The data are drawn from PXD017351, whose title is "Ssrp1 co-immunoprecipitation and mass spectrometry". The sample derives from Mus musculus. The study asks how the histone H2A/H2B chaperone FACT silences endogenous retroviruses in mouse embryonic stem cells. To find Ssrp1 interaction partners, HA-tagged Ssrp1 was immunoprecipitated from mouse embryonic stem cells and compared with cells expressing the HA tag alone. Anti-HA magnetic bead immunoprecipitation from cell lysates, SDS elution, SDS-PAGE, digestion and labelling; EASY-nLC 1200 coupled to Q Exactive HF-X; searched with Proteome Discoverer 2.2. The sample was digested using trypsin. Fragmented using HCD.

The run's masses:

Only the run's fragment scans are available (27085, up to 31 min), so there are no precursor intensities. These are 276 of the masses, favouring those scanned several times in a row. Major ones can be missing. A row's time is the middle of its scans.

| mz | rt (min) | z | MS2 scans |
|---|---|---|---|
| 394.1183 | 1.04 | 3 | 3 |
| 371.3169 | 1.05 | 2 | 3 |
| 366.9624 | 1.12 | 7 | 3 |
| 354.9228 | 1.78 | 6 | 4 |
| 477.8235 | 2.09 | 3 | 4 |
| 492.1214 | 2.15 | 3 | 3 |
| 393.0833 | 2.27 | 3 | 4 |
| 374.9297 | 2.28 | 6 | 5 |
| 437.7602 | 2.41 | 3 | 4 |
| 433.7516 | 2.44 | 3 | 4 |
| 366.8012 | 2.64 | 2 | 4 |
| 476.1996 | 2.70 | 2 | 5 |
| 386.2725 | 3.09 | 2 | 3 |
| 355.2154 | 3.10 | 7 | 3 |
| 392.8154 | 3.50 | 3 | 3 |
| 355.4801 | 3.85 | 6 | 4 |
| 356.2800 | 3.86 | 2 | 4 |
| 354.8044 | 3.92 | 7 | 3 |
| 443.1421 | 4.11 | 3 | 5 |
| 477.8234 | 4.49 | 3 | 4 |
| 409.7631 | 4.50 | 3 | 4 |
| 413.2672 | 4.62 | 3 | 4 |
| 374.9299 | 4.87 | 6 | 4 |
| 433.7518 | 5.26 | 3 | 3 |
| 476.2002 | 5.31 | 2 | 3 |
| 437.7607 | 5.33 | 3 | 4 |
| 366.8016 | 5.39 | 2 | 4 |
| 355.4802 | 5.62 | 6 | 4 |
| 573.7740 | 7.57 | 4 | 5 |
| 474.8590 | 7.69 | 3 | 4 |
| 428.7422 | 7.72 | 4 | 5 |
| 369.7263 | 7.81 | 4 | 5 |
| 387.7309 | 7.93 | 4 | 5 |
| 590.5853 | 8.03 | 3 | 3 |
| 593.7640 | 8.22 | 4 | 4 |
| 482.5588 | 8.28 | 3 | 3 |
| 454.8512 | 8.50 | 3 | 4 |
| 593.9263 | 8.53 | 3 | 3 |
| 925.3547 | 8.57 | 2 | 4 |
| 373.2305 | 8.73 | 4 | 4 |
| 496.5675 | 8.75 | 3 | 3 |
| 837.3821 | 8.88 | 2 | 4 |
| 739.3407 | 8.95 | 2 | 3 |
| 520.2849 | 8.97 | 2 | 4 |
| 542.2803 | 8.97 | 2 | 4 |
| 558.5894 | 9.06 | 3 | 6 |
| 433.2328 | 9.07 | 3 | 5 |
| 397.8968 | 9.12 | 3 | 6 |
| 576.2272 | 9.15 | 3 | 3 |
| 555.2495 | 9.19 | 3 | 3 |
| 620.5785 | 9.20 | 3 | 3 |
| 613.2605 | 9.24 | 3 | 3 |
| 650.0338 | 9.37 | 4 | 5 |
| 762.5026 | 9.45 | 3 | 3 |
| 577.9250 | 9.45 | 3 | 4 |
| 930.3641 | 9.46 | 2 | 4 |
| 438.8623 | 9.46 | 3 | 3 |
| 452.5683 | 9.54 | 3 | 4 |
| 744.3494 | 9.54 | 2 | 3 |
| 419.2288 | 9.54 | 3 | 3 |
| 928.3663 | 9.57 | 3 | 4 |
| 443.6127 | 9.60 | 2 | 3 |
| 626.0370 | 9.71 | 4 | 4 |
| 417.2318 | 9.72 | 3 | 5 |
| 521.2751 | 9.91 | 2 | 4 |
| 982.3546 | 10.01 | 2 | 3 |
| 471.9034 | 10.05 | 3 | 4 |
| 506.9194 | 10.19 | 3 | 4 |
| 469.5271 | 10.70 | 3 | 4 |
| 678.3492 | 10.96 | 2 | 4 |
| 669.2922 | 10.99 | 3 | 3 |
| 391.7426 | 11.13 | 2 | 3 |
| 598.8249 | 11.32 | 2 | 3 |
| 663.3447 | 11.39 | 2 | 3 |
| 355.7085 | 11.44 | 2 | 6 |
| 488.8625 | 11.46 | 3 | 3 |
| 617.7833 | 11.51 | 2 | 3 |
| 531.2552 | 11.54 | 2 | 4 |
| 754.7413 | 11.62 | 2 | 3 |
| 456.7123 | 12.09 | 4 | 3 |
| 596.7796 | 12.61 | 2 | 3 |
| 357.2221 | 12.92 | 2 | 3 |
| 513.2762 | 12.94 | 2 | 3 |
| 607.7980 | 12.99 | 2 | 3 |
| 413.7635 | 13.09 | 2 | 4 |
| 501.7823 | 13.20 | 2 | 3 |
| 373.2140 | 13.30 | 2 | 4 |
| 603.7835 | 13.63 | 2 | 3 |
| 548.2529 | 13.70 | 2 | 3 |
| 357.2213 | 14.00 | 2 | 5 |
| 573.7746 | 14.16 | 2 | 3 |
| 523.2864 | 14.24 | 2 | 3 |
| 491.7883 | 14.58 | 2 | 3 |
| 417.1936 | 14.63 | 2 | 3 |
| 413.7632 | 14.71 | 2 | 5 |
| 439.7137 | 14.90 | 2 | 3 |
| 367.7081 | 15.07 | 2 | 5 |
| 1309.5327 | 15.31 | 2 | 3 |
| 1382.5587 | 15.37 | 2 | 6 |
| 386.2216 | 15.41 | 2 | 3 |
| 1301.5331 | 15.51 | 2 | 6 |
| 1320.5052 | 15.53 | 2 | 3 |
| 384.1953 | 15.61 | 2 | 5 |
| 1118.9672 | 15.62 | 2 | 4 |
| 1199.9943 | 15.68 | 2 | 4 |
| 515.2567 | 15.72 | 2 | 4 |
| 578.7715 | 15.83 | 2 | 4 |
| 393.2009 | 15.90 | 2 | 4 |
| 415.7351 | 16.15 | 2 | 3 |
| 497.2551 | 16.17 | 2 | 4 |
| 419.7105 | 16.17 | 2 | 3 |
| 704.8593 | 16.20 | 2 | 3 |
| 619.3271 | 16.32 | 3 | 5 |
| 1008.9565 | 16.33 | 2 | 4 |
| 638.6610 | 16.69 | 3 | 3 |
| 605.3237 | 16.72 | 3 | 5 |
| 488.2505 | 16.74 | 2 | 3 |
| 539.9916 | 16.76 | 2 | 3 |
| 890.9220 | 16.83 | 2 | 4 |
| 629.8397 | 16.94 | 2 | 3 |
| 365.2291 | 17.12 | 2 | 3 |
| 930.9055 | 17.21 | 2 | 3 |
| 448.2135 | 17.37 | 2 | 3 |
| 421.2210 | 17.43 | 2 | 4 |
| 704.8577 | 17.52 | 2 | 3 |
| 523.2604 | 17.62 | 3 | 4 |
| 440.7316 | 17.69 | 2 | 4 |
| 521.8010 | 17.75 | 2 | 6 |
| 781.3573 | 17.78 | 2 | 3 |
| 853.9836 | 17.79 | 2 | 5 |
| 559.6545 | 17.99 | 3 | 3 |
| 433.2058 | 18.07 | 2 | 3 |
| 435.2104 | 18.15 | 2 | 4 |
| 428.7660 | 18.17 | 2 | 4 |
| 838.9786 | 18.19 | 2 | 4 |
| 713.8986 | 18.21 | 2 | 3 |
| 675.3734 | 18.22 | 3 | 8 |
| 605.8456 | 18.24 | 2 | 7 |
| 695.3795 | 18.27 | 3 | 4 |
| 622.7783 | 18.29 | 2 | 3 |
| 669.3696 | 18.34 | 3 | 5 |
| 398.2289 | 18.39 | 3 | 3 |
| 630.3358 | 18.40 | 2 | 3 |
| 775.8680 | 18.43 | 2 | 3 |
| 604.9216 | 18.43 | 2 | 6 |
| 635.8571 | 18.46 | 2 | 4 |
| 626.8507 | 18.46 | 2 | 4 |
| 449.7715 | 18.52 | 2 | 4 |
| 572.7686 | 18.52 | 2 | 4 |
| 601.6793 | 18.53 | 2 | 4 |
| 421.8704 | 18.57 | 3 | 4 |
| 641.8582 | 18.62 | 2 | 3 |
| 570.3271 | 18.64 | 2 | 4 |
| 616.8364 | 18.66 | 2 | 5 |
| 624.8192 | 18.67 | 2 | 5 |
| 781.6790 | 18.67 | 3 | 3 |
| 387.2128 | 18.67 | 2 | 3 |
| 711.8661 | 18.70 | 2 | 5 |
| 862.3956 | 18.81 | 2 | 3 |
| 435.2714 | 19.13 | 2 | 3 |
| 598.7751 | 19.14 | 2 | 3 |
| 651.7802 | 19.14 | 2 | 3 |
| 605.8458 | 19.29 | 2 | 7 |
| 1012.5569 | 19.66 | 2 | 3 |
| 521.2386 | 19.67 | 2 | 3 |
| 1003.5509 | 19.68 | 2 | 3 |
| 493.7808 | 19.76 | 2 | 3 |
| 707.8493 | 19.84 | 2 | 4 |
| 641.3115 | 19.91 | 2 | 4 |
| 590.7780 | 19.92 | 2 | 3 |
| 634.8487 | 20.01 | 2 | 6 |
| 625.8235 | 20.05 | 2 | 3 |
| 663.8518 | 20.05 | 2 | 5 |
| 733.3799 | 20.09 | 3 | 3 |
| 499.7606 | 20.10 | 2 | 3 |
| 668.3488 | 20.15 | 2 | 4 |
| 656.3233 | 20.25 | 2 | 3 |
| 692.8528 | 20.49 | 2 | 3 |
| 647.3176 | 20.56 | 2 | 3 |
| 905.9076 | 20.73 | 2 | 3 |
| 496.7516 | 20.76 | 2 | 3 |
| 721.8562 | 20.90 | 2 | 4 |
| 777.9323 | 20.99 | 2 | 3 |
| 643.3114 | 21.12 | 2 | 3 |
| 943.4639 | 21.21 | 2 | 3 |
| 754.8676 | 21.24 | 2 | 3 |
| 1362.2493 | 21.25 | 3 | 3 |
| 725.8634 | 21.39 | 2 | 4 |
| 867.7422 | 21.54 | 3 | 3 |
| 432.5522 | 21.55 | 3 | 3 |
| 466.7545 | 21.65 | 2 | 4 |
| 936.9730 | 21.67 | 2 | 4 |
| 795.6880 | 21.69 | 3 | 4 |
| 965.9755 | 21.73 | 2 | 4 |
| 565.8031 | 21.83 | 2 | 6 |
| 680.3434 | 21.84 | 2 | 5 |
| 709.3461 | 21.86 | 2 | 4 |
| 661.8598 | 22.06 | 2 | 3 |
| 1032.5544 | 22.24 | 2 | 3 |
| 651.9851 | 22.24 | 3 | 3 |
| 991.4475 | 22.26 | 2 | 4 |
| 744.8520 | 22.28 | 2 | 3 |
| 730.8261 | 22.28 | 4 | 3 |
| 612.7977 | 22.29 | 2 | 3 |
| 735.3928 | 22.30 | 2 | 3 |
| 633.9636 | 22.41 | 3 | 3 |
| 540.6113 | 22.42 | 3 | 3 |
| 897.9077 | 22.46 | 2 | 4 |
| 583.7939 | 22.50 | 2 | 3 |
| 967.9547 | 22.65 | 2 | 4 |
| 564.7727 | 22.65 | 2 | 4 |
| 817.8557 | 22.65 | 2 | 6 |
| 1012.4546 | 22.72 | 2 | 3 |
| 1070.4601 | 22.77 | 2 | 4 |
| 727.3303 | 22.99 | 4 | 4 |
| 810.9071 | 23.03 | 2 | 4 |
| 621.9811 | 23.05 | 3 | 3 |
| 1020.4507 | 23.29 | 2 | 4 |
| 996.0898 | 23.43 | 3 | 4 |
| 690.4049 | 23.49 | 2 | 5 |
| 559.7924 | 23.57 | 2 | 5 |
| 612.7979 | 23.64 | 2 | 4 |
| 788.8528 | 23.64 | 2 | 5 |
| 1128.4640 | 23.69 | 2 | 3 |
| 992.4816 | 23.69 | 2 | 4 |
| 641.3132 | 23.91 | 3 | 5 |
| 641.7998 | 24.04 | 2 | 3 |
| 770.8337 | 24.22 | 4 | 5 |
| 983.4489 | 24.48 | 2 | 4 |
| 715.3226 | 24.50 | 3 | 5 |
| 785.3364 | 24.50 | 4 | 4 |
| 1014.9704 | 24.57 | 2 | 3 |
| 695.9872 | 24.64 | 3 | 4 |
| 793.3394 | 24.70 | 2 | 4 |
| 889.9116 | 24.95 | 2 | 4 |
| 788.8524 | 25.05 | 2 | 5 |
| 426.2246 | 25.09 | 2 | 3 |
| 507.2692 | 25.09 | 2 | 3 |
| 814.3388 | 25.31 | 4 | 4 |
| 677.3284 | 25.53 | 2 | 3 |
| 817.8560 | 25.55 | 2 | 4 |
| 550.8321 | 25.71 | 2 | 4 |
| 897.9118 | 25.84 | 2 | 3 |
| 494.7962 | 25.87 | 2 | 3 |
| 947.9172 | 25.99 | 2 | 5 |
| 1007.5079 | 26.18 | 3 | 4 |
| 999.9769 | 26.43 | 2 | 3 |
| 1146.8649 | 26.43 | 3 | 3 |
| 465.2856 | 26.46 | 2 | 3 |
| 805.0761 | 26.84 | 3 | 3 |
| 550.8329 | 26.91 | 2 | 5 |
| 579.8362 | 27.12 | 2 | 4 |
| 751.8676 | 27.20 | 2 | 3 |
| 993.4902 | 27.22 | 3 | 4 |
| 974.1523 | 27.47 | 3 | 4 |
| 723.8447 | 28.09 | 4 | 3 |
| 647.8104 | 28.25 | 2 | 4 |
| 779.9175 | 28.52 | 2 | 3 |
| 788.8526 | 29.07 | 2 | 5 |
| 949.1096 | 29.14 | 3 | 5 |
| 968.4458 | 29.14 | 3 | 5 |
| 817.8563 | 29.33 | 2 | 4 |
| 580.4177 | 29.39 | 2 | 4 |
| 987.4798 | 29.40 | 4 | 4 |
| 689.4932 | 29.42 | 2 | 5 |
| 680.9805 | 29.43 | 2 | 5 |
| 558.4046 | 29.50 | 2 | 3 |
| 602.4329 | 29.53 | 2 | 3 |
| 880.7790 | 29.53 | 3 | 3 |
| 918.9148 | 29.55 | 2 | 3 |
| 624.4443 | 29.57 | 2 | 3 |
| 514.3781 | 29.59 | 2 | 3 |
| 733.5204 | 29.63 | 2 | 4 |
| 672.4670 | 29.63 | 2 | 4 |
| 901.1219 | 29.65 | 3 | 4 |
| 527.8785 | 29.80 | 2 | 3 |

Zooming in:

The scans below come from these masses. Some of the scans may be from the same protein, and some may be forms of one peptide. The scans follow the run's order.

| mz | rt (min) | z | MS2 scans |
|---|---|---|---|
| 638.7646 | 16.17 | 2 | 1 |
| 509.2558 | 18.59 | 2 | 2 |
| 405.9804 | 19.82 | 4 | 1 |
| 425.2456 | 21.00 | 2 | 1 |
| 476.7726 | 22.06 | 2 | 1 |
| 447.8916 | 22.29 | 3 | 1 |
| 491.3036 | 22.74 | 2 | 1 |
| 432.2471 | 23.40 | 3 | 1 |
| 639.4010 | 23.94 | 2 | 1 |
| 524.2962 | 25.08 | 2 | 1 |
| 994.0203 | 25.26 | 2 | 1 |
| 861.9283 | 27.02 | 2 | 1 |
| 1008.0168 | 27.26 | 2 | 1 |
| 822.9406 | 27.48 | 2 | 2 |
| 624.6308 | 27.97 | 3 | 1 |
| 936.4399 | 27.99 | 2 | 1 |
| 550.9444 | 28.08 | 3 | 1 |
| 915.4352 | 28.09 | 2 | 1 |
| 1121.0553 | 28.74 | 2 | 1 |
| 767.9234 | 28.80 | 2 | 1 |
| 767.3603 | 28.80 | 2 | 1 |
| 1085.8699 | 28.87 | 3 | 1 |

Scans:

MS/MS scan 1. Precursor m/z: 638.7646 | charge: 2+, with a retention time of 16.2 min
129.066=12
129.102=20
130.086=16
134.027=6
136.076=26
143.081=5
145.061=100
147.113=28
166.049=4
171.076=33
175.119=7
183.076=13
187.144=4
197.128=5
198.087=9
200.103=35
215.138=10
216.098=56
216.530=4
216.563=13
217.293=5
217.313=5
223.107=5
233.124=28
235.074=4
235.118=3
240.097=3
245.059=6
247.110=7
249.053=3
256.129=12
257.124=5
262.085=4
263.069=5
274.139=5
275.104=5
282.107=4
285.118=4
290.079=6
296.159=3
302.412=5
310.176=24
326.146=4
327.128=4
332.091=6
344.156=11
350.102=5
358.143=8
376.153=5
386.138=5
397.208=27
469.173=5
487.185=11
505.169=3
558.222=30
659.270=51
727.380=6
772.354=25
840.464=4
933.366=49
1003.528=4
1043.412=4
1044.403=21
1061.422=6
Assignment: SGAQC[+58.0055]ITC[+58.0055]SYK
ID confidence: 0.90
Other possibilities: none found
From: FACT complex subunit SSRP1 (Ssrp1, Q08943)
Labelled peaks:
- int(GA), 129.066
- y1-H2O, 129.102
- y1-NH3, 130.086
- Imm-Y, 136.076
- b2, 145.061
- y1, 147.113
- int(IT-CO), 187.144
- int(IT-H2O), 197.128
- b3-H2O, 198.087
- int(AQ), 200.103
- int(IT), 215.138
- b3, 216.098
- int(TC[+58.0055]-CO), 235.074
- int(TC[+58.0055]-H2O), 245.059
- int(C[+58.0055]I-CO), 247.110
- int(C[+58.0055]S), 249.053
- int(GAQ), 257.124
- int(QC[+58.0055]-CO), 262.085
- int(TC[+58.0055]), 263.069
- int(C[+58.0055]I), 275.104
- int(QC[+58.0055]), 290.079
- y2, 310.176
- b4-H2O, 326.146
- b4-NH3, 327.128
- int(TC[+58.0055]S-H2O), 332.091
- b4, 344.156
- int(TC[+58.0055]S), 350.102
- int(C[+58.0055]IT-H2O), 358.143
- int(C[+58.0055]IT), 376.153
- y3, 397.208
- b5, 505.169
- y4, 558.222
- y5, 659.270
- y6, 772.354
- y7, 933.366
- y8-H2O, 1043.412
- y8-NH3, 1044.403
- y8, 1061.422

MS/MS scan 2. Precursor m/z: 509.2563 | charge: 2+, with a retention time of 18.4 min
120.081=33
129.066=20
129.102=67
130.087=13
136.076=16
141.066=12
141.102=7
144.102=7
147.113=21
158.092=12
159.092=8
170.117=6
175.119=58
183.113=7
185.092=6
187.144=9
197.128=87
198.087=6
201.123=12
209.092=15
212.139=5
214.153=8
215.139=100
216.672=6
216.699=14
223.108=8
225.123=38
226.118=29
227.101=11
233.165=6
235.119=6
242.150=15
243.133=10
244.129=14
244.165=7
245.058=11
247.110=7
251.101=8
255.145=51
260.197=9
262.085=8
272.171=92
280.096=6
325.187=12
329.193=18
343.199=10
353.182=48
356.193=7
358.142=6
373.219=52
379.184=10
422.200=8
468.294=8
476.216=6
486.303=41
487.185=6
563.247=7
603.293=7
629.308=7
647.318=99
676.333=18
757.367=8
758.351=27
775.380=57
Assignment: ELQC[+58.0055]LTPR
ID confidence: 0.90
Other possibilities: none found
From: FACT complex subunit SSRP1 (Ssrp1, Q08943)
Labelled peaks:
- y1-NH3, 158.092
- y1, 175.119
- int(LQ-CO), 214.153
- a2, 215.139
- b2-H2O, 225.123
- int(LQ), 242.150
- b2, 243.133
- y2-NH3, 255.145
- y2, 272.171
- a3, 343.199
- b3-H2O, 353.182
- y3-NH3, 356.193
- y3, 373.219
- y6-H2O(2+), 379.184
- y4-H2O, 468.294
- y4, 486.303
- y5-H2O, 629.308
- y5, 647.318
- y6-H2O, 757.367
- y6-NH3, 758.351
- y6, 775.380

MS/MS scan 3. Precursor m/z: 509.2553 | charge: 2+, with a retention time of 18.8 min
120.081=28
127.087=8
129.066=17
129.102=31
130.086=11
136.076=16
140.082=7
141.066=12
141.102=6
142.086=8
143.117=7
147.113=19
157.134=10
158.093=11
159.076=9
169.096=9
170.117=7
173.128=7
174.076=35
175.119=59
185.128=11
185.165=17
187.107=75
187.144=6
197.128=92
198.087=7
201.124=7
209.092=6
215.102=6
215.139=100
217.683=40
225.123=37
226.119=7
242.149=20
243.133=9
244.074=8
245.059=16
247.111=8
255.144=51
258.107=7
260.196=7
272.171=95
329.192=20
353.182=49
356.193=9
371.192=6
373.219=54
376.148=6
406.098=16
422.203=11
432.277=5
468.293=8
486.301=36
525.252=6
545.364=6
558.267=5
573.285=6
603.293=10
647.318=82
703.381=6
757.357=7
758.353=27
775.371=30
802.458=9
The same precursor as scan 2 and at about the same time. Shared peaks include that scan's b2, y1, y2, y3, y4, y5 and y6.
Assignment: ELQC[+58.0055]LTPR
ID confidence: 0.90
Other possibilities: none found
From: FACT complex subunit SSRP1 (Ssrp1, Q08943)
Labelled peaks:
- y1-NH3, 158.093
- y1, 175.119
- a2, 215.139
- b2-H2O, 225.123
- int(LQ), 242.149
- b2, 243.133
- y2-NH3, 255.144
- y2, 272.171
- b3-H2O, 353.182
- y3-NH3, 356.193
- b3, 371.192
- y3, 373.219
- y4-H2O, 468.293
- y4, 486.301
- y5, 647.318
- y6-NH3, 758.353
- y6, 775.371

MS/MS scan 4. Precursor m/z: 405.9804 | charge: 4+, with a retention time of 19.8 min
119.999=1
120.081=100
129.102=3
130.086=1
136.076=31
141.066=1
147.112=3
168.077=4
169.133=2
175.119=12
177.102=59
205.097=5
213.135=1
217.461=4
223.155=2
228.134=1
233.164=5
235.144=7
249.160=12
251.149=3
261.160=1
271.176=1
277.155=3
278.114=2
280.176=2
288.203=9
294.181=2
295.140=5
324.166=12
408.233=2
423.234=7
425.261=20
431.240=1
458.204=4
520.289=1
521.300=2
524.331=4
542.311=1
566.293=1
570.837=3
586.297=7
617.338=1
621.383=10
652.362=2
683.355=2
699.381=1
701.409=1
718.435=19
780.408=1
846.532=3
Assignment: GFIYVHK[Carboxymethyl]PPVHIR
ID confidence: 0.65
Other possibilities: none found
From: FACT complex subunit SSRP1 (Ssrp1, Q08943), if the peptide is right
Labelled peaks:
- Imm-F, 120.081
- Imm-Y, 136.076
- y1, 175.119
- a2, 177.102
- b2, 205.097
- y3(2+), 213.135
- int(HI-CO), 223.155
- int(FI-CO), 233.164
- int(IY-CO), 249.160
- int(HI), 251.149
- int(FI), 261.160
- y2-NH3, 271.176
- int(IY), 277.155
- y2, 288.203
- int(PPV), 294.181
- int(HK[Carboxymethyl]), 324.166
- y3-NH3, 408.233
- int(VHK[Carboxymethyl]), 423.234
- y3, 425.261
- int(PPVH), 431.240
- int(VHK[Carboxymethyl]P), 520.289
- y8(2+), 521.300
- y4, 524.331
- y9(2+), 570.837
- int(YVHK[Carboxymethyl]), 586.297
- y5, 621.383
- y10(2+), 652.362
- y6-NH3, 701.409
- y6, 718.435

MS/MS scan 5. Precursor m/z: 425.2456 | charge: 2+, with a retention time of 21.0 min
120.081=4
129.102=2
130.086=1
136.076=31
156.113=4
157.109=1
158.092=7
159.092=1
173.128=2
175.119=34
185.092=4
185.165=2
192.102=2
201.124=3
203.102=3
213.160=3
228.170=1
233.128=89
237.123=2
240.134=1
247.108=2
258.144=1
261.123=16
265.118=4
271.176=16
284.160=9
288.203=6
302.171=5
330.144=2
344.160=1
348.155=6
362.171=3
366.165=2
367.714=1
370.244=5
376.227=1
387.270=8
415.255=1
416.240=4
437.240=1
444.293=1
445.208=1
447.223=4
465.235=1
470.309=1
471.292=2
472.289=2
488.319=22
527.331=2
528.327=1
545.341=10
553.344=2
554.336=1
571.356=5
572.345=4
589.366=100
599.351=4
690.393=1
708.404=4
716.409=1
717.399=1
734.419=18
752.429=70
Assignment: PYTTVLR
ID confidence: 0.99
Other possibilities: none found
From: FACT complex subunit SSRP1 (Ssrp1, Q08943)
Labelled peaks:
- Imm-Y, 136.076
- y1-H2O, 157.109
- y1-NH3, 158.092
- int(TV-CO), 173.128
- y1, 175.119
- int(TT-H2O), 185.092
- int(VL-CO), 185.165
- int(TV), 201.124
- int(TT), 203.102
- int(VL), 213.160
- a2, 233.128
- int(YT-CO), 237.123
- int(YT-H2O), 247.108
- b2, 261.123
- int(YT), 265.118
- y2-NH3, 271.176
- int(TTV-H2O), 284.160
- y2, 288.203
- int(TTV), 302.171
- b3-H2O, 344.160
- int(YTT-H2O), 348.155
- b3, 362.171
- int(YTT), 366.165
- y6-H2O(2+), 367.714
- y3-NH3, 370.244
- y3, 387.270
- int(TTVL), 415.255
- prec-H2O(2+), 416.240
- b4-H2O, 445.208
- int(YTTV), 465.235
- y4-H2O, 470.309
- y4-NH3, 471.292
- y4, 488.319
- y5-H2O, 571.356
- y5-NH3, 572.345
- y5, 589.366
- y6-H2O, 734.419
- y6, 752.429

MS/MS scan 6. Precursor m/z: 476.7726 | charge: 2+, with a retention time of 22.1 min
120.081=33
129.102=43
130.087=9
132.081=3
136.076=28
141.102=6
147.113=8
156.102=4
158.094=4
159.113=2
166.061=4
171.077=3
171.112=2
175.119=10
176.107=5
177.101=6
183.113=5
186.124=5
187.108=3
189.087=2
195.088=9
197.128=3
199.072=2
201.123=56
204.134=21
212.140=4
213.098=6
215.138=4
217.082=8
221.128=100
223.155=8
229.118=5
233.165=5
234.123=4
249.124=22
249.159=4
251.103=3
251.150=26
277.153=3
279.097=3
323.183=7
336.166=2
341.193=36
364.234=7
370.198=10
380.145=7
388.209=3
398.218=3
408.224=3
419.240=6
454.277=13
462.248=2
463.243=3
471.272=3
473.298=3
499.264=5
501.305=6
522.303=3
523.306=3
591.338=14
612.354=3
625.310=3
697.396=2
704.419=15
Assignment: TFLHLHGK
ID confidence: 0.99
Other possibilities: none found
From: FACT complex subunit SSRP1 (Ssrp1, Q08943)
Labelled peaks:
- Imm-F, 120.081
- y1-H2O, 129.102
- y1-NH3, 130.087
- y1, 147.113
- y2-H2O, 186.124
- y2-NH3, 187.108
- int(HG), 195.088
- y2, 204.134
- a2, 221.128
- int(LH-CO), 223.155
- b2, 249.124
- int(LH), 251.150
- y3-H2O, 323.183
- y3, 341.193
- int(LHL), 364.234
- int(HLH), 388.209
- int(FLH), 398.218
- y4, 454.277
- a4, 471.272
- b4, 499.264
- y5, 591.338
- b5, 612.354
- y6, 704.419

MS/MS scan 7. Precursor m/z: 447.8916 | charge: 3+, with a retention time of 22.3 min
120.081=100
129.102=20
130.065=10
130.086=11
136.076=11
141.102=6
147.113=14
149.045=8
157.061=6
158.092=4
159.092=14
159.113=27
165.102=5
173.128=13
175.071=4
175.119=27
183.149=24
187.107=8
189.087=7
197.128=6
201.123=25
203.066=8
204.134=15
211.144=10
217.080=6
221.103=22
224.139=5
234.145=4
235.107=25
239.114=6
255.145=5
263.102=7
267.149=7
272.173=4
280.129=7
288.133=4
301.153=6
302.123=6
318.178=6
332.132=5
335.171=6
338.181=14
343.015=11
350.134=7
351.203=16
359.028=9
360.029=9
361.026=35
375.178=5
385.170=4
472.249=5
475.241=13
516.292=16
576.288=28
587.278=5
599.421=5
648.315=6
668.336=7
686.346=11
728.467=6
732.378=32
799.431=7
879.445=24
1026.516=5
Assignment: LSDFFK[Formyl]THYR
ID confidence: 0.90
Other possibilities: none found
From: FACT complex subunit SSRP1 (Ssrp1, Q08943)
Labelled peaks:
- Imm-F, 120.081
- Imm-Y, 136.076
- y1-NH3, 158.092
- a2, 173.128
- y1, 175.119
- b2, 201.123
- y2, 338.181
- int(SDF), 350.134
- b6-NH3(2+), 375.178
- y3, 475.241
- y4, 576.288
- y5, 732.378
- y6, 879.445
- y7, 1026.516

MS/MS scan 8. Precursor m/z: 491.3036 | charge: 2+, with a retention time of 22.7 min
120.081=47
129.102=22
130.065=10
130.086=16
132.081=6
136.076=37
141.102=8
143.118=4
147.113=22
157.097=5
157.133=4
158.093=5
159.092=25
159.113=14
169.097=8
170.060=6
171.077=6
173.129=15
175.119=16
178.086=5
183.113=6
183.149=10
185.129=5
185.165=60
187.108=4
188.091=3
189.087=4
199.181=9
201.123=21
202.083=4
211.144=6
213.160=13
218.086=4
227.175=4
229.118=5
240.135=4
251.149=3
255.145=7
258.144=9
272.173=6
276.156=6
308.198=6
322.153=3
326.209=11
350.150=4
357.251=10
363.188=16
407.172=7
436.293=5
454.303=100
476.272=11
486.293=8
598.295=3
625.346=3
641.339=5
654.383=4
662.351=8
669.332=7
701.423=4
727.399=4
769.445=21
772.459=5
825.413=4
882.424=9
Assignment: VISLDPPIK
ID confidence: 0.95
Other possibilities: none found
From: FACT complex subunit SSRP1 (Ssrp1, Q08943)
Labelled peaks:
- y1-H2O, 129.102
- y1-NH3, 130.086
- y1, 147.113
- a2, 185.165
- b2, 213.160
- int(PPI), 308.198
- y3, 357.251
- y4-H2O, 436.293
- y4, 454.303
- y7, 769.445

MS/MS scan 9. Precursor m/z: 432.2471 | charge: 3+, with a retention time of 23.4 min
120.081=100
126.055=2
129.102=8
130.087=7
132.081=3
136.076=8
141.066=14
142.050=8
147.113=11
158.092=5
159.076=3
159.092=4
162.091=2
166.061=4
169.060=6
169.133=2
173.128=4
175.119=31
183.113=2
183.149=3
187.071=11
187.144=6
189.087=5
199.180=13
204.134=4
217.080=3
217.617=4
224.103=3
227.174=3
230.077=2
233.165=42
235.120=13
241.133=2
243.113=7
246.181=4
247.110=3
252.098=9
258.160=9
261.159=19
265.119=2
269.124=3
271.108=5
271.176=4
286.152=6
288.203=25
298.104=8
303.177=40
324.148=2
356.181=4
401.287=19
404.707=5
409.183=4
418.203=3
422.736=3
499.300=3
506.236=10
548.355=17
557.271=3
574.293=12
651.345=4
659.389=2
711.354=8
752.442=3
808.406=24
Assignment: LFLLPHK[Formyl]DQR
ID confidence: 0.90
Other possibilities: none found
From: FACT complex subunit SSRP1 (Ssrp1, Q08943)
Labelled peaks:
- Imm-F, 120.081
- y1-NH3, 158.092
- y1, 175.119
- int(LL-CO), 199.180
- int(LL), 227.174
- a2, 233.165
- int(PH), 235.120
- b2, 261.159
- y2-NH3, 286.152
- y2, 303.177
- y5(2+), 356.181
- y6(2+), 404.707
- int(HK[Formyl]D), 409.183
- y3, 418.203
- int(PHK[Formyl]D), 506.236
- y4-NH3, 557.271
- y4, 574.293
- y5, 711.354
- y6, 808.406

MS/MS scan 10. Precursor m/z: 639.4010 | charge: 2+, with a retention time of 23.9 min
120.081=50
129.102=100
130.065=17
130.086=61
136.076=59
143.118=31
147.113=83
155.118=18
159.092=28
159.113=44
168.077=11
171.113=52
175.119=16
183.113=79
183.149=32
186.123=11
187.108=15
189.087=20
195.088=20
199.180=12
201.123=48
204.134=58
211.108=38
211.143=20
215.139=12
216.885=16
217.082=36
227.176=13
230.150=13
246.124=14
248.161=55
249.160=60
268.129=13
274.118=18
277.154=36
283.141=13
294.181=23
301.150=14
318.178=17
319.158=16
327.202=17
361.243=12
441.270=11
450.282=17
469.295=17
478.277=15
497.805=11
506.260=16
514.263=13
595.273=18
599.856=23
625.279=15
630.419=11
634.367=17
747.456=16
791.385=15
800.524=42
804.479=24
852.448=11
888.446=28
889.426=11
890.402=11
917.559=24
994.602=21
Assignment: VALGHGLK[Formyl]LLTK
ID confidence: 0.90
Other possibilities: none found
From: FACT complex subunit SSRP1 (Ssrp1, Q08943)
Labelled peaks:
- y1-H2O, 129.102
- y1-NH3, 130.086
- a2, 143.118
- y1, 147.113
- b2, 171.113
- y2-H2O, 230.150
- y2, 248.161
- int(GLK[Formyl]), 327.202
- y3, 361.243
- a5, 450.282
- y8(2+), 469.295
- b5, 478.277
- y9(2+), 497.805
- y5, 630.419
- y7, 800.524
- b8, 804.479
- b9, 917.559
- y9, 994.602

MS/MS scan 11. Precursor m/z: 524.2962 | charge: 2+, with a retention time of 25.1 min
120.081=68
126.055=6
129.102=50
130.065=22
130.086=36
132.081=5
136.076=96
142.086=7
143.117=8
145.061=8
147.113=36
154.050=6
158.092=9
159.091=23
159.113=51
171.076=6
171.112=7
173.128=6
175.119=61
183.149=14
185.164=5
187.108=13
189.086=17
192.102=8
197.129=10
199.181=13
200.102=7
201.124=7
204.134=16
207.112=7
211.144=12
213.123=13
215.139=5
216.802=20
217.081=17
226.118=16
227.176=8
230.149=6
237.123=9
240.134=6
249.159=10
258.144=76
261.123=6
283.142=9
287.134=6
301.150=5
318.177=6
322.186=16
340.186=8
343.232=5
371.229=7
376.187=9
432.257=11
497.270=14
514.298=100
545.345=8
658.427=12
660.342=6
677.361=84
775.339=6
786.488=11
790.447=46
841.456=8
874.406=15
Assignment: SGLLYPLER
ID confidence: 0.99
Other possibilities: none found
From: FACT complex subunit SSRP1 (Ssrp1, Q08943)
Labelled peaks:
- Imm-Y, 136.076
- int(GL-CO), 143.117
- b2, 145.061
- y1-NH3, 158.092
- int(GL), 171.112
- y1, 175.119
- int(PL-CO), 183.149
- int(LL-CO), 199.181
- int(PL), 211.144
- int(LL), 227.176
- a3, 230.149
- b3-H2O, 240.134
- b3, 258.144
- int(YP), 261.123
- y2-NH3, 287.134
- int(PLE), 340.186
- a4, 343.232
- b4, 371.229
- y4-NH3, 497.270
- y4, 514.298
- y5, 677.361
- y6, 790.447

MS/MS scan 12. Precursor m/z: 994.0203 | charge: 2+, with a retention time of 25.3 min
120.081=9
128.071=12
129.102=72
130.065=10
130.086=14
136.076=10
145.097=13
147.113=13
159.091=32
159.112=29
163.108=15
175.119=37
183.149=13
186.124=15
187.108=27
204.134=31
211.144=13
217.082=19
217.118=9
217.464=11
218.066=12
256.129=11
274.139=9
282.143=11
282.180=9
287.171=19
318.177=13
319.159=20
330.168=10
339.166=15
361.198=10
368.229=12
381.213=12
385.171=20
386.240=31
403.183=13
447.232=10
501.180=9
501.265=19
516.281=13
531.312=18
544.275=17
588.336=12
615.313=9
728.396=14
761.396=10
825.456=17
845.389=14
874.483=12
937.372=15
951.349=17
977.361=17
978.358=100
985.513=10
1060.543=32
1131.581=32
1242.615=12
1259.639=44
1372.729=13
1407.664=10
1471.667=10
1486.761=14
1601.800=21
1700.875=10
Assignment: TGKVDNIQAGELTEGIWR
ID confidence: 0.99
Other possibilities: none found
From: FACT complex subunit SSRP1 (Ssrp1, Q08943)
Labelled peaks:
- Imm-W, 159.091
- y1, 175.119
- b3, 287.171
- y2, 361.198
- b4-H2O, 368.229
- b4, 386.240
- b5, 501.265
- y4, 531.312
- b6, 615.313
- b7, 728.396
- y6, 761.396
- y7, 874.483
- prec-NH3(2+), 985.513
- y9, 1060.543
- y10, 1131.581
- y11-NH3, 1242.615
- y11, 1259.639
- y12, 1372.729
- y13, 1486.761
- y14, 1601.800
- y15, 1700.875

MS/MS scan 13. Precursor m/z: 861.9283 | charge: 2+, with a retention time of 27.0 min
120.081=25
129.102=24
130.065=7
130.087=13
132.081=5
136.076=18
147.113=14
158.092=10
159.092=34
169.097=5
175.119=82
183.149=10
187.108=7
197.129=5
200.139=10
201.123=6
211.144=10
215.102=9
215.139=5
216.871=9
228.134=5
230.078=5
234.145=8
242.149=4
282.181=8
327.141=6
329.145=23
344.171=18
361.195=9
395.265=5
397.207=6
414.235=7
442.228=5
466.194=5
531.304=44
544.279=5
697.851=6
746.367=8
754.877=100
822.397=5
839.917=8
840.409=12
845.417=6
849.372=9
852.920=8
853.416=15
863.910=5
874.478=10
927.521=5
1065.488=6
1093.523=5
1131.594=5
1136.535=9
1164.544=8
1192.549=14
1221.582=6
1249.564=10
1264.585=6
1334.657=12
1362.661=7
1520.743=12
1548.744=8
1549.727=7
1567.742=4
Against scan 12, the neutral mass is about 264.18 Da lighter. The peaks in common include scan 12's y1, y2, y4 and y7.
Assignment: VDNIQAGELTEGIWR with a sodium ion in place of a proton (+21.982 Da); the site is not settled
ID confidence: 0.90
Other possibilities: none found
From: FACT complex subunit SSRP1 (Ssrp1, Q08943)
Labelled peaks:
- y1-NH3, 158.092
- Imm-W, 159.092
- y1, 175.119
- a2, 187.108
- int(LT-H2O), 197.129
- int(NI-CO), 200.139
- b2, 215.102
- int(LT), 215.139
- int(NI), 228.134
- int(DN), 230.078
- int(IQ), 242.149
- b3, 329.145
- y2-NH3, 344.171
- y2, 361.195
- a4, 414.235
- b4, 442.228
- y4, 531.304
- y12(2+), 697.851
- y13-NH3(2+), 746.367
- y13(2+), 754.877
- b8, 849.372
- prec-H2O(2+), 852.920
- prec-NH3(2+), 853.416
- y7, 874.478
- y9-NH3, 1065.488
- y10-NH3, 1136.535
- a11, 1164.544
- b11, 1192.549
- b12, 1249.564
- y11-NH3, 1264.585
- a13, 1334.657
- b13, 1362.661
- a14, 1520.743
- b14, 1548.744

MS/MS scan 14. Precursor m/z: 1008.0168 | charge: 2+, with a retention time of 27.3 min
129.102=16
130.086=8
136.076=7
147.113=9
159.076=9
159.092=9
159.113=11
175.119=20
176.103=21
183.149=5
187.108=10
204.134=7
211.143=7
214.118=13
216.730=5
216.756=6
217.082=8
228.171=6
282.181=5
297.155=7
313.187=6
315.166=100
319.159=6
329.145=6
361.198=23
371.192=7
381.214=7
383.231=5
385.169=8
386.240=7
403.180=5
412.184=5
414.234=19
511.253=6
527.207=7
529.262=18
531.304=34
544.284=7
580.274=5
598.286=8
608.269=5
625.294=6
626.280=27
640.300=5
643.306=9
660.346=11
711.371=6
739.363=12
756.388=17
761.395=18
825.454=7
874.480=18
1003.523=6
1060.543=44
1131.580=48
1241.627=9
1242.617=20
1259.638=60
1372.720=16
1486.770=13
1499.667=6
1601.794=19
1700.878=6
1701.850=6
Compared with scan 12, this peptide measures about 27.99 Da heavier. The peaks in common include that scan's y6, y7, y9, y10, y11, y12, y13 and y14. Shifted by that mass: scan 12's b3 to 315.166, b4 to 414.234, b5 to 529.262, b6 to 643.306, b7 to 756.388.
Assignment: TGK[Formyl]VDNIQAGELTEGIWR
ID confidence: 0.90
Other possibilities: none found
From: FACT complex subunit SSRP1 (Ssrp1, Q08943)
Labelled peaks:
- b2, 159.076
- Imm-W, 159.092
- y1, 175.119
- int(GK[Formyl]), 214.118
- b3-H2O, 297.155
- int(GK[Formyl]V), 313.187
- b3, 315.166
- int(VDN), 329.145
- y2, 361.198
- int(K[Formyl]VD), 371.192
- a4, 386.240
- b4, 414.234
- b5-H2O, 511.253
- b5, 529.262
- y4, 531.304
- b6-H2O, 625.294
- b6-NH3, 626.280
- b6, 643.306
- y5, 660.346
- b7-NH3, 739.363
- b7, 756.388
- y6, 761.395
- y7, 874.480
- y8, 1003.523
- y9, 1060.543
- y10, 1131.580
- y11-H2O, 1241.627
- y11-NH3, 1242.617
- y11, 1259.638
- y12, 1372.720
- y13, 1486.770
- y14, 1601.794

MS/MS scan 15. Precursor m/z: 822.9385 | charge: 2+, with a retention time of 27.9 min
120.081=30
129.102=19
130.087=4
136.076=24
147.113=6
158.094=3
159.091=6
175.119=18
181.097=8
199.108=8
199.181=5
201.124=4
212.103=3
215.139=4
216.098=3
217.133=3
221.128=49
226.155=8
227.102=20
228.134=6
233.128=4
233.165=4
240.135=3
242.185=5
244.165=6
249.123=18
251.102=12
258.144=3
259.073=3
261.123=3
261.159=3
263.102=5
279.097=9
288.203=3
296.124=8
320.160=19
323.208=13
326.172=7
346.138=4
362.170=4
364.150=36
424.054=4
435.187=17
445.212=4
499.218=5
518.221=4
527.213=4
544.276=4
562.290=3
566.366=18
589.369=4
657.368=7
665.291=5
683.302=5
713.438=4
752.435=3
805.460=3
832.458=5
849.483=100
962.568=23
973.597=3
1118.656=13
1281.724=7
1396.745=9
Against scan 5, the neutral mass is about 795.39 Da heavier. Recurring here: that scan's y1, y2, y5 and y6.
Assignment: TFDYK[Formyl]IPYTTVLR
ID confidence: 0.90
Other possibilities: none found
From: FACT complex subunit SSRP1 (Ssrp1, Q08943)
Labelled peaks:
- Imm-F, 120.081
- Imm-Y, 136.076
- y1-NH3, 158.094
- y1, 175.119
- int(TV), 201.124
- a2, 221.128
- int(PY-CO), 233.128
- b2, 249.123
- int(DY-CO), 251.102
- int(PY), 261.123
- int(FD), 263.102
- int(DY), 279.097
- y2, 288.203
- int(YK[Formyl]), 320.160
- b3-H2O, 346.138
- int(PYT), 362.170
- b3, 364.150
- int(DYK[Formyl]), 435.187
- a4, 499.218
- b4, 527.213
- int(PYTTV), 562.290
- y5, 589.369
- b5-H2O, 665.291
- b5, 683.302
- y6, 752.435
- y7-NH3, 832.458
- y7, 849.483
- y8, 962.568
- y9, 1118.656
- y10, 1281.724
- y11, 1396.745

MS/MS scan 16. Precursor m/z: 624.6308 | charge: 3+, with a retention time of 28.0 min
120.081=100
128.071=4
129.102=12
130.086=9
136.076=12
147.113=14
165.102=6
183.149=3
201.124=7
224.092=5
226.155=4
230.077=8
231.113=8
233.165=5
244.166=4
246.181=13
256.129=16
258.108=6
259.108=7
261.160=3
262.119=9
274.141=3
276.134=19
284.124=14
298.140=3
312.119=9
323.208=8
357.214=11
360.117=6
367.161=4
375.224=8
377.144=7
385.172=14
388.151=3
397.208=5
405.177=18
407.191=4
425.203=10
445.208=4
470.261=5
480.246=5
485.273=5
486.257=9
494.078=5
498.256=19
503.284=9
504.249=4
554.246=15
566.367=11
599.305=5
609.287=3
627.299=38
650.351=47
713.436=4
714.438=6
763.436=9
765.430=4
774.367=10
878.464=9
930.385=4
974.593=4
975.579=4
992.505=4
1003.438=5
Assignment: [Acetyl]-M[Oxidation]AETLEFNDIFQEVK
ID confidence: 0.99
Other possibilities: none found
From: FACT complex subunit SSRP1 (Ssrp1, Q08943)
Labelled peaks:
- Imm-F, 120.081
- y1-H2O, 129.102
- y1-NH3, 130.086
- y1, 147.113
- y2, 246.181
- y3-H2O, 357.214
- y3, 375.224
- int(FND), 377.144
- int(FQE), 405.177
- y4-H2O, 485.273
- y4-NH3, 486.257
- y4, 503.284
- int(LEFN), 504.249
- y5, 650.351
- y6, 763.436
- y7, 878.464
- y8, 992.505

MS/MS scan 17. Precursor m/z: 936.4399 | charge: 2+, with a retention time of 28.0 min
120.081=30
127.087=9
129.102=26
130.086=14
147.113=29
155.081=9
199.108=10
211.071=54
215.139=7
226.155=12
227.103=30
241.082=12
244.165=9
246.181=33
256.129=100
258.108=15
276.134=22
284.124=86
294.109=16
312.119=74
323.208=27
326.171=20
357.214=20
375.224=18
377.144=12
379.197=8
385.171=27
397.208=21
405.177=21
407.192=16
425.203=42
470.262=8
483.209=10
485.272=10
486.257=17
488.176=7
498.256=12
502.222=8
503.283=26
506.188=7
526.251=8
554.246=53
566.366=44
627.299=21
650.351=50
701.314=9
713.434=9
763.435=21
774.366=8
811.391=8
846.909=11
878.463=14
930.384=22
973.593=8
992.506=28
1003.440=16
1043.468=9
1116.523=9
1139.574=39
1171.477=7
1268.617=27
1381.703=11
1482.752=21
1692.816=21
Same neutral mass as scan 16, in a different charge state and at about the same time. The peaks in common include scan 16's y1, y2, y3, y4, y5, y6, y7 and y8.
Assignment: [Acetyl]-M[Oxidation]AETLEFNDIFQEVK
ID confidence: 0.99
Other possibilities: none found
From: FACT complex subunit SSRP1 (Ssrp1, Q08943)
Labelled peaks:
- Imm-F, 120.081
- y1-H2O, 129.102
- y1-NH3, 130.086
- y1, 147.113
- y2, 246.181
- y3-H2O, 357.214
- y3, 375.224
- int(FND), 377.144
- int(FQE), 405.177
- y4-H2O, 485.272
- y4-NH3, 486.257
- y4, 503.283
- int(EFND), 506.188
- y5, 650.351
- y6, 763.435
- y7, 878.463
- y8, 992.506
- y9, 1139.574
- y10, 1268.617
- y11, 1381.703
- y12, 1482.752

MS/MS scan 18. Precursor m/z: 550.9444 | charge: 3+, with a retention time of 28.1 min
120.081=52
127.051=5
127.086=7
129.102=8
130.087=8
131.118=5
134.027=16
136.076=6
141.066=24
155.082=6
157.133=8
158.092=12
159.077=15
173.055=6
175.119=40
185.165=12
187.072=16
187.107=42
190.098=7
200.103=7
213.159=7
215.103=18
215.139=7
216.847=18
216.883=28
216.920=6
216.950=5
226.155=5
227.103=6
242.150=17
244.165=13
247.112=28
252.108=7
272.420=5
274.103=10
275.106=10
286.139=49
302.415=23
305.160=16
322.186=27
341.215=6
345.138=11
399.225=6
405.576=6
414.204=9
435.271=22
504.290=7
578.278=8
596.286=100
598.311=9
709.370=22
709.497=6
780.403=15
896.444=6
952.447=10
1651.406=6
Assignment: ADVIQATGDAIC[+58.0055]IFR
ID confidence: 0.90
Other possibilities: none found
From: FACT complex subunit SSRP1 (Ssrp1, Q08943)
Labelled peaks:
- Imm-F, 120.081
- y1-NH3, 158.092
- a2, 159.077
- int(GD), 173.055
- y1, 175.119
- int(VI-CO), 185.165
- b2, 187.072
- int(DV-CO), 187.107
- int(QA), 200.103
- int(VI), 213.159
- int(DV), 215.103
- int(IQ), 242.150
- int(IC[+58.0055]-CO), 247.112
- int(TGD), 274.103
- int(IC[+58.0055]), 275.106
- b3, 286.139
- y2-NH3, 305.160
- y2, 322.186
- int(VIQ), 341.215
- int(ATGD), 345.138
- b4, 399.225
- y3, 435.271
- y4-H2O, 578.278
- y4, 596.286
- b6, 598.311
- y5, 709.370
- y6, 780.403
- y8, 952.447

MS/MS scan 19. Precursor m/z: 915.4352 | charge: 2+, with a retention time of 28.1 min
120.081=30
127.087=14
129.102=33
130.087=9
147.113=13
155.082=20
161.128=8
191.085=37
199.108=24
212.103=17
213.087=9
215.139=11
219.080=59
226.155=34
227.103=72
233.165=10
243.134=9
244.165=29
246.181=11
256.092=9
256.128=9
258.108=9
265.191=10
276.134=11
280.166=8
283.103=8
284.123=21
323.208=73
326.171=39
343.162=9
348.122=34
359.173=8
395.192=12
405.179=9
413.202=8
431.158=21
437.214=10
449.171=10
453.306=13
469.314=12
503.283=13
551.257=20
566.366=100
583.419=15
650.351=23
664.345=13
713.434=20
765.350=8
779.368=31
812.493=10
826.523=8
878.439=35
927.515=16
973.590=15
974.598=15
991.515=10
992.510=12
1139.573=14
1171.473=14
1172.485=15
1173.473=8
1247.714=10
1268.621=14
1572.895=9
Compared with scan 17, the neutral mass is about 42.01 Da lighter. Recurring here: scan 17's y1, y2, y4, y5, y8, y9 and y10.
Assignment: M[Oxidation]AETLEFNDIFQEVK
ID confidence: 0.99
Other possibilities: none found
From: FACT complex subunit SSRP1 (Ssrp1, Q08943)
Labelled peaks:
- Imm-F, 120.081
- y1-H2O, 129.102
- y1-NH3, 130.087
- y1, 147.113
- b2-CH4SO, 155.082
- a2, 191.085
- b2, 219.080
- y2, 246.181
- b3-CH4SO, 284.123
- int(NDI), 343.162
- b3, 348.122
- int(FQE), 405.179
- b4-H2O, 431.158
- b4, 449.171
- y4, 503.283
- y5, 650.351
- y8, 992.510
- y9, 1139.573
- y10, 1268.621

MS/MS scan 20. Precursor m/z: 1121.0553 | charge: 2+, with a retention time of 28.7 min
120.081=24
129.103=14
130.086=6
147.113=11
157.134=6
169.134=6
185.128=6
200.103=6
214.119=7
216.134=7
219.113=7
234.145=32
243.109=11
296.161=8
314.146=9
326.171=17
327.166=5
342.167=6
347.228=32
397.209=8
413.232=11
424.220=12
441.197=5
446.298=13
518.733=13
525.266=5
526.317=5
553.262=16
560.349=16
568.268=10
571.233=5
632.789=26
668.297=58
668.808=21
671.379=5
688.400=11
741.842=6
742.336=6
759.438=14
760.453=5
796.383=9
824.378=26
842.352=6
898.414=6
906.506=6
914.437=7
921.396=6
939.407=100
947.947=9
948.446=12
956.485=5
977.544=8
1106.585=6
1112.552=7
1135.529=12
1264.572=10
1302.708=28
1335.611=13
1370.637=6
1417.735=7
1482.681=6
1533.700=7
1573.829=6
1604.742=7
Assignment: PPTQEDGVDPVEAFAQNVLSK
ID confidence: 0.99
Other possibilities: none found
From: FACT complex subunit SSRP1 (Ssrp1, Q08943)
Labelled peaks:
- Imm-F, 120.081
- y1-H2O, 129.103
- y1-NH3, 130.086
- y1, 147.113
- int(AQ), 200.103
- int(NV), 214.119
- y2-H2O, 216.134
- int(AF), 219.113
- y2, 234.145
- int(QN), 243.109
- b3, 296.161
- int(AQN), 314.146
- int(PVE), 326.171
- int(PTQ), 327.166
- y3, 347.228
- int(PVEA), 397.209
- b4, 424.220
- int(DPVE), 441.197
- y4, 446.298
- a5, 525.266
- b5, 553.262
- int(PTQED), 571.233
- y6-NH3, 671.379
- y6, 688.400
- y7, 759.438
- a8, 796.383
- b8, 824.378
- y8, 906.506
- b9-H2O, 921.396
- b9, 939.407
- y9, 977.544
- y10, 1106.585
- prec-NH3(2+), 1112.552
- b11, 1135.529
- b12, 1264.572
- y12, 1302.708
- b13, 1335.611
- y13, 1417.735
- b14, 1482.681
- y15, 1573.829

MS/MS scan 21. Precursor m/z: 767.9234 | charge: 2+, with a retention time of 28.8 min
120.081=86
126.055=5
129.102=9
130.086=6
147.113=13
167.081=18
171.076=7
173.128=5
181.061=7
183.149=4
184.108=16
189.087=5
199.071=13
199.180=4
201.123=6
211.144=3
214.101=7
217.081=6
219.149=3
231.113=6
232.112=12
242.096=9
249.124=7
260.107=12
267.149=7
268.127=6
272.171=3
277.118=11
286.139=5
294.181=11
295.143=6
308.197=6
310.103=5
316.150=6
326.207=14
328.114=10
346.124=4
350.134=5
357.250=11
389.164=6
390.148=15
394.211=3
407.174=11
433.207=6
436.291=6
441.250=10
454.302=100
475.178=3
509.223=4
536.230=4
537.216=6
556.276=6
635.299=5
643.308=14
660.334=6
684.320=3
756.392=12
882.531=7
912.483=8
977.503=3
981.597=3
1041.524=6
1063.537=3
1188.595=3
Relative to scan 8, this peptide measures about 553.24 Da heavier. Shared peaks include that scan's y1, y3 and y4.
Assignment: QMFFVISLDPPIK
ID confidence: 0.99
Other possibilities: none found
From: FACT complex subunit SSRP1 (Ssrp1, Q08943)
Labelled peaks:
- Imm-F, 120.081
- y1-H2O, 129.102
- y1-NH3, 130.086
- y1, 147.113
- int(IS-CO), 173.128
- int(PI-CO), 183.149
- int(IS), 201.123
- int(PI), 211.144
- a2, 232.112
- b2-H2O, 242.096
- b2, 260.107
- int(FF-CO), 267.149
- int(FF), 295.143
- int(PPI), 308.197
- int(SLD), 316.150
- y3, 357.250
- b3-H2O, 389.164
- b3-NH3, 390.148
- int(FFV), 394.211
- b3, 407.174
- y4-H2O, 436.291
- y4, 454.302
- b4-H2O, 536.230
- b4-NH3, 537.216
- b5-H2O, 635.299
- y8, 882.531
- y9, 981.597
- b9-H2O, 1063.537

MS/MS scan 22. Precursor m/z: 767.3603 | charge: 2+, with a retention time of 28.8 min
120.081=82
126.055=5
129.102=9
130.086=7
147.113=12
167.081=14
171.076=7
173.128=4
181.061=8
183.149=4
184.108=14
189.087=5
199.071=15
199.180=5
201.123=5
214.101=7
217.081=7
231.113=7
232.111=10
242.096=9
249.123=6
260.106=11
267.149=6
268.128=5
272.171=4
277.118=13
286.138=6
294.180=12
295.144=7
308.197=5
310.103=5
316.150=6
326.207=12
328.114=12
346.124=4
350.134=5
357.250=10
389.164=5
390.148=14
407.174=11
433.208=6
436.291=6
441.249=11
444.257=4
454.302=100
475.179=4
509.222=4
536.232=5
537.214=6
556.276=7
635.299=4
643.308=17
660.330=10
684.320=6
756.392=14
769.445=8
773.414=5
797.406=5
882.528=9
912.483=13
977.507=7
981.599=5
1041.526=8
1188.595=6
Assignment: ESEFEK[Formyl]LSDFFK
ID confidence: 0.90
Other possibilities: none found
From: FACT complex subunit SSRP1 (Ssrp1, Q08943)
Labelled peaks:
- Imm-F, 120.081
- y1-H2O, 129.102
- y1-NH3, 130.086
- y1, 147.113
- a2, 189.087
- b2-H2O, 199.071
- b2, 217.081
- y2, 294.180
- int(LSD), 316.150
- b3-H2O, 328.114
- b3, 346.124
- int(SDF), 350.134
- int(FEK[Formyl]), 433.208
- y3, 441.249
- b4-H2O, 475.179
- y4, 556.276
- y5, 643.308
- y6, 756.392
- y7, 912.483
- y8, 1041.526
- y9, 1188.595

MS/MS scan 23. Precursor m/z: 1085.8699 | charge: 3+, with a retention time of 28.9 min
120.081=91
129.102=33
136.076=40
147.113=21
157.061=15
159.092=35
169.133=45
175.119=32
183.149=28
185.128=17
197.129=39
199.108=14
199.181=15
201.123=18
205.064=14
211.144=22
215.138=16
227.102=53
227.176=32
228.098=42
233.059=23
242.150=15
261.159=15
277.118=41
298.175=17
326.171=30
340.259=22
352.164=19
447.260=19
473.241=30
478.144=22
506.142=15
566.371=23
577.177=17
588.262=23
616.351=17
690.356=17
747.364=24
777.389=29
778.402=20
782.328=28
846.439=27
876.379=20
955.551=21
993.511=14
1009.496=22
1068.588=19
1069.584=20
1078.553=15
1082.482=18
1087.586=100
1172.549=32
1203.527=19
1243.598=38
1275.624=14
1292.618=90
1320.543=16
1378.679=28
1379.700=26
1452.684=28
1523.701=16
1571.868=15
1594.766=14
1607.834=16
Assignment: FGGQLLSFDIGDQPVFEIPLSNVSQC[+58.0055]TTGK
ID confidence: 0.60
Other possibilities: none found
From: FACT complex subunit SSRP1 (Ssrp1, Q08943), if the peptide is right
Labelled peaks:
- Imm-F, 120.081
- y1-H2O, 129.102
- y1, 147.113
- b6, 616.351
- y7, 782.328
- b10, 1078.553
- y10, 1082.482
- y12, 1292.618
- b13, 1378.679

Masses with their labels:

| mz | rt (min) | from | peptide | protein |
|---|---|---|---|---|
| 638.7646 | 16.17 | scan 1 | SGAQC[+58.0055]ITC[+58.0055]SYK | Ssrp1 |
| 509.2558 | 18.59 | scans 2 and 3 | ELQC[+58.0055]LTPR | Ssrp1 |
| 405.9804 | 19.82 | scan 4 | GFIYVHK[Carboxymethyl]PPVHIR (uncertain) | Ssrp1, if the peptide is right |
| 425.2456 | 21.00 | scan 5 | PYTTVLR | Ssrp1 |
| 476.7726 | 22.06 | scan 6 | TFLHLHGK | Ssrp1 |
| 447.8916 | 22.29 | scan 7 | LSDFFK[Formyl]THYR | Ssrp1 |
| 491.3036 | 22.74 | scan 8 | VISLDPPIK | Ssrp1 |
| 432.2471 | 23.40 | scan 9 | LFLLPHK[Formyl]DQR | Ssrp1 |
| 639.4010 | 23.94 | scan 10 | VALGHGLK[Formyl]LLTK | Ssrp1 |
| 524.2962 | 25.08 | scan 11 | SGLLYPLER | Ssrp1 |
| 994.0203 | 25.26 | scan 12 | TGKVDNIQAGELTEGIWR | Ssrp1 |
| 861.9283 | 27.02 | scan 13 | VDNIQAGELTEGIWR, carrying a sodium ion in place of a proton (+21.982 Da) at an undetermined site | Ssrp1 |
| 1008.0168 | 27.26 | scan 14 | TGK[Formyl]VDNIQAGELTEGIWR | Ssrp1 |
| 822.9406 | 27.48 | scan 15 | TFDYK[Formyl]IPYTTVLR | Ssrp1 |
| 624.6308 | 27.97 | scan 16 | [Acetyl]-M[Oxidation]AETLEFNDIFQEVK | Ssrp1 |
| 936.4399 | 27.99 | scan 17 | [Acetyl]-M[Oxidation]AETLEFNDIFQEVK | Ssrp1 |
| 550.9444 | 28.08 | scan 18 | ADVIQATGDAIC[+58.0055]IFR | Ssrp1 |
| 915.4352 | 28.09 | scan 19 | M[Oxidation]AETLEFNDIFQEVK | Ssrp1 |
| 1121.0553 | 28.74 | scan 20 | PPTQEDGVDPVEAFAQNVLSK | Ssrp1 |
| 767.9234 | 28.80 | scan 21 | QMFFVISLDPPIK | Ssrp1 |
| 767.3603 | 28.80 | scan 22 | ESEFEK[Formyl]LSDFFK | Ssrp1 |
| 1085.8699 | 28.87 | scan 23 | FGGQLLSFDIGDQPVFEIPLSNVSQC[+58.0055]TTGK (uncertain) | Ssrp1, if the peptide is right |

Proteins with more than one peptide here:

- Scans 1, 2, 3, 5, 6, 7, 8, 9, 10, 11, 12, 13, 14, 15, 16, 17, 18, 19, 20, 21 and 22: 17 peptides of FACT complex subunit SSRP1 (Ssrp1, Q08943). These scans cover residues 1-15, 37-54, 56-67, 79-94, 168-211, 221-264, 336-346 and 349-357 of its 708 residues. Scans 4 and 23 may belong here too.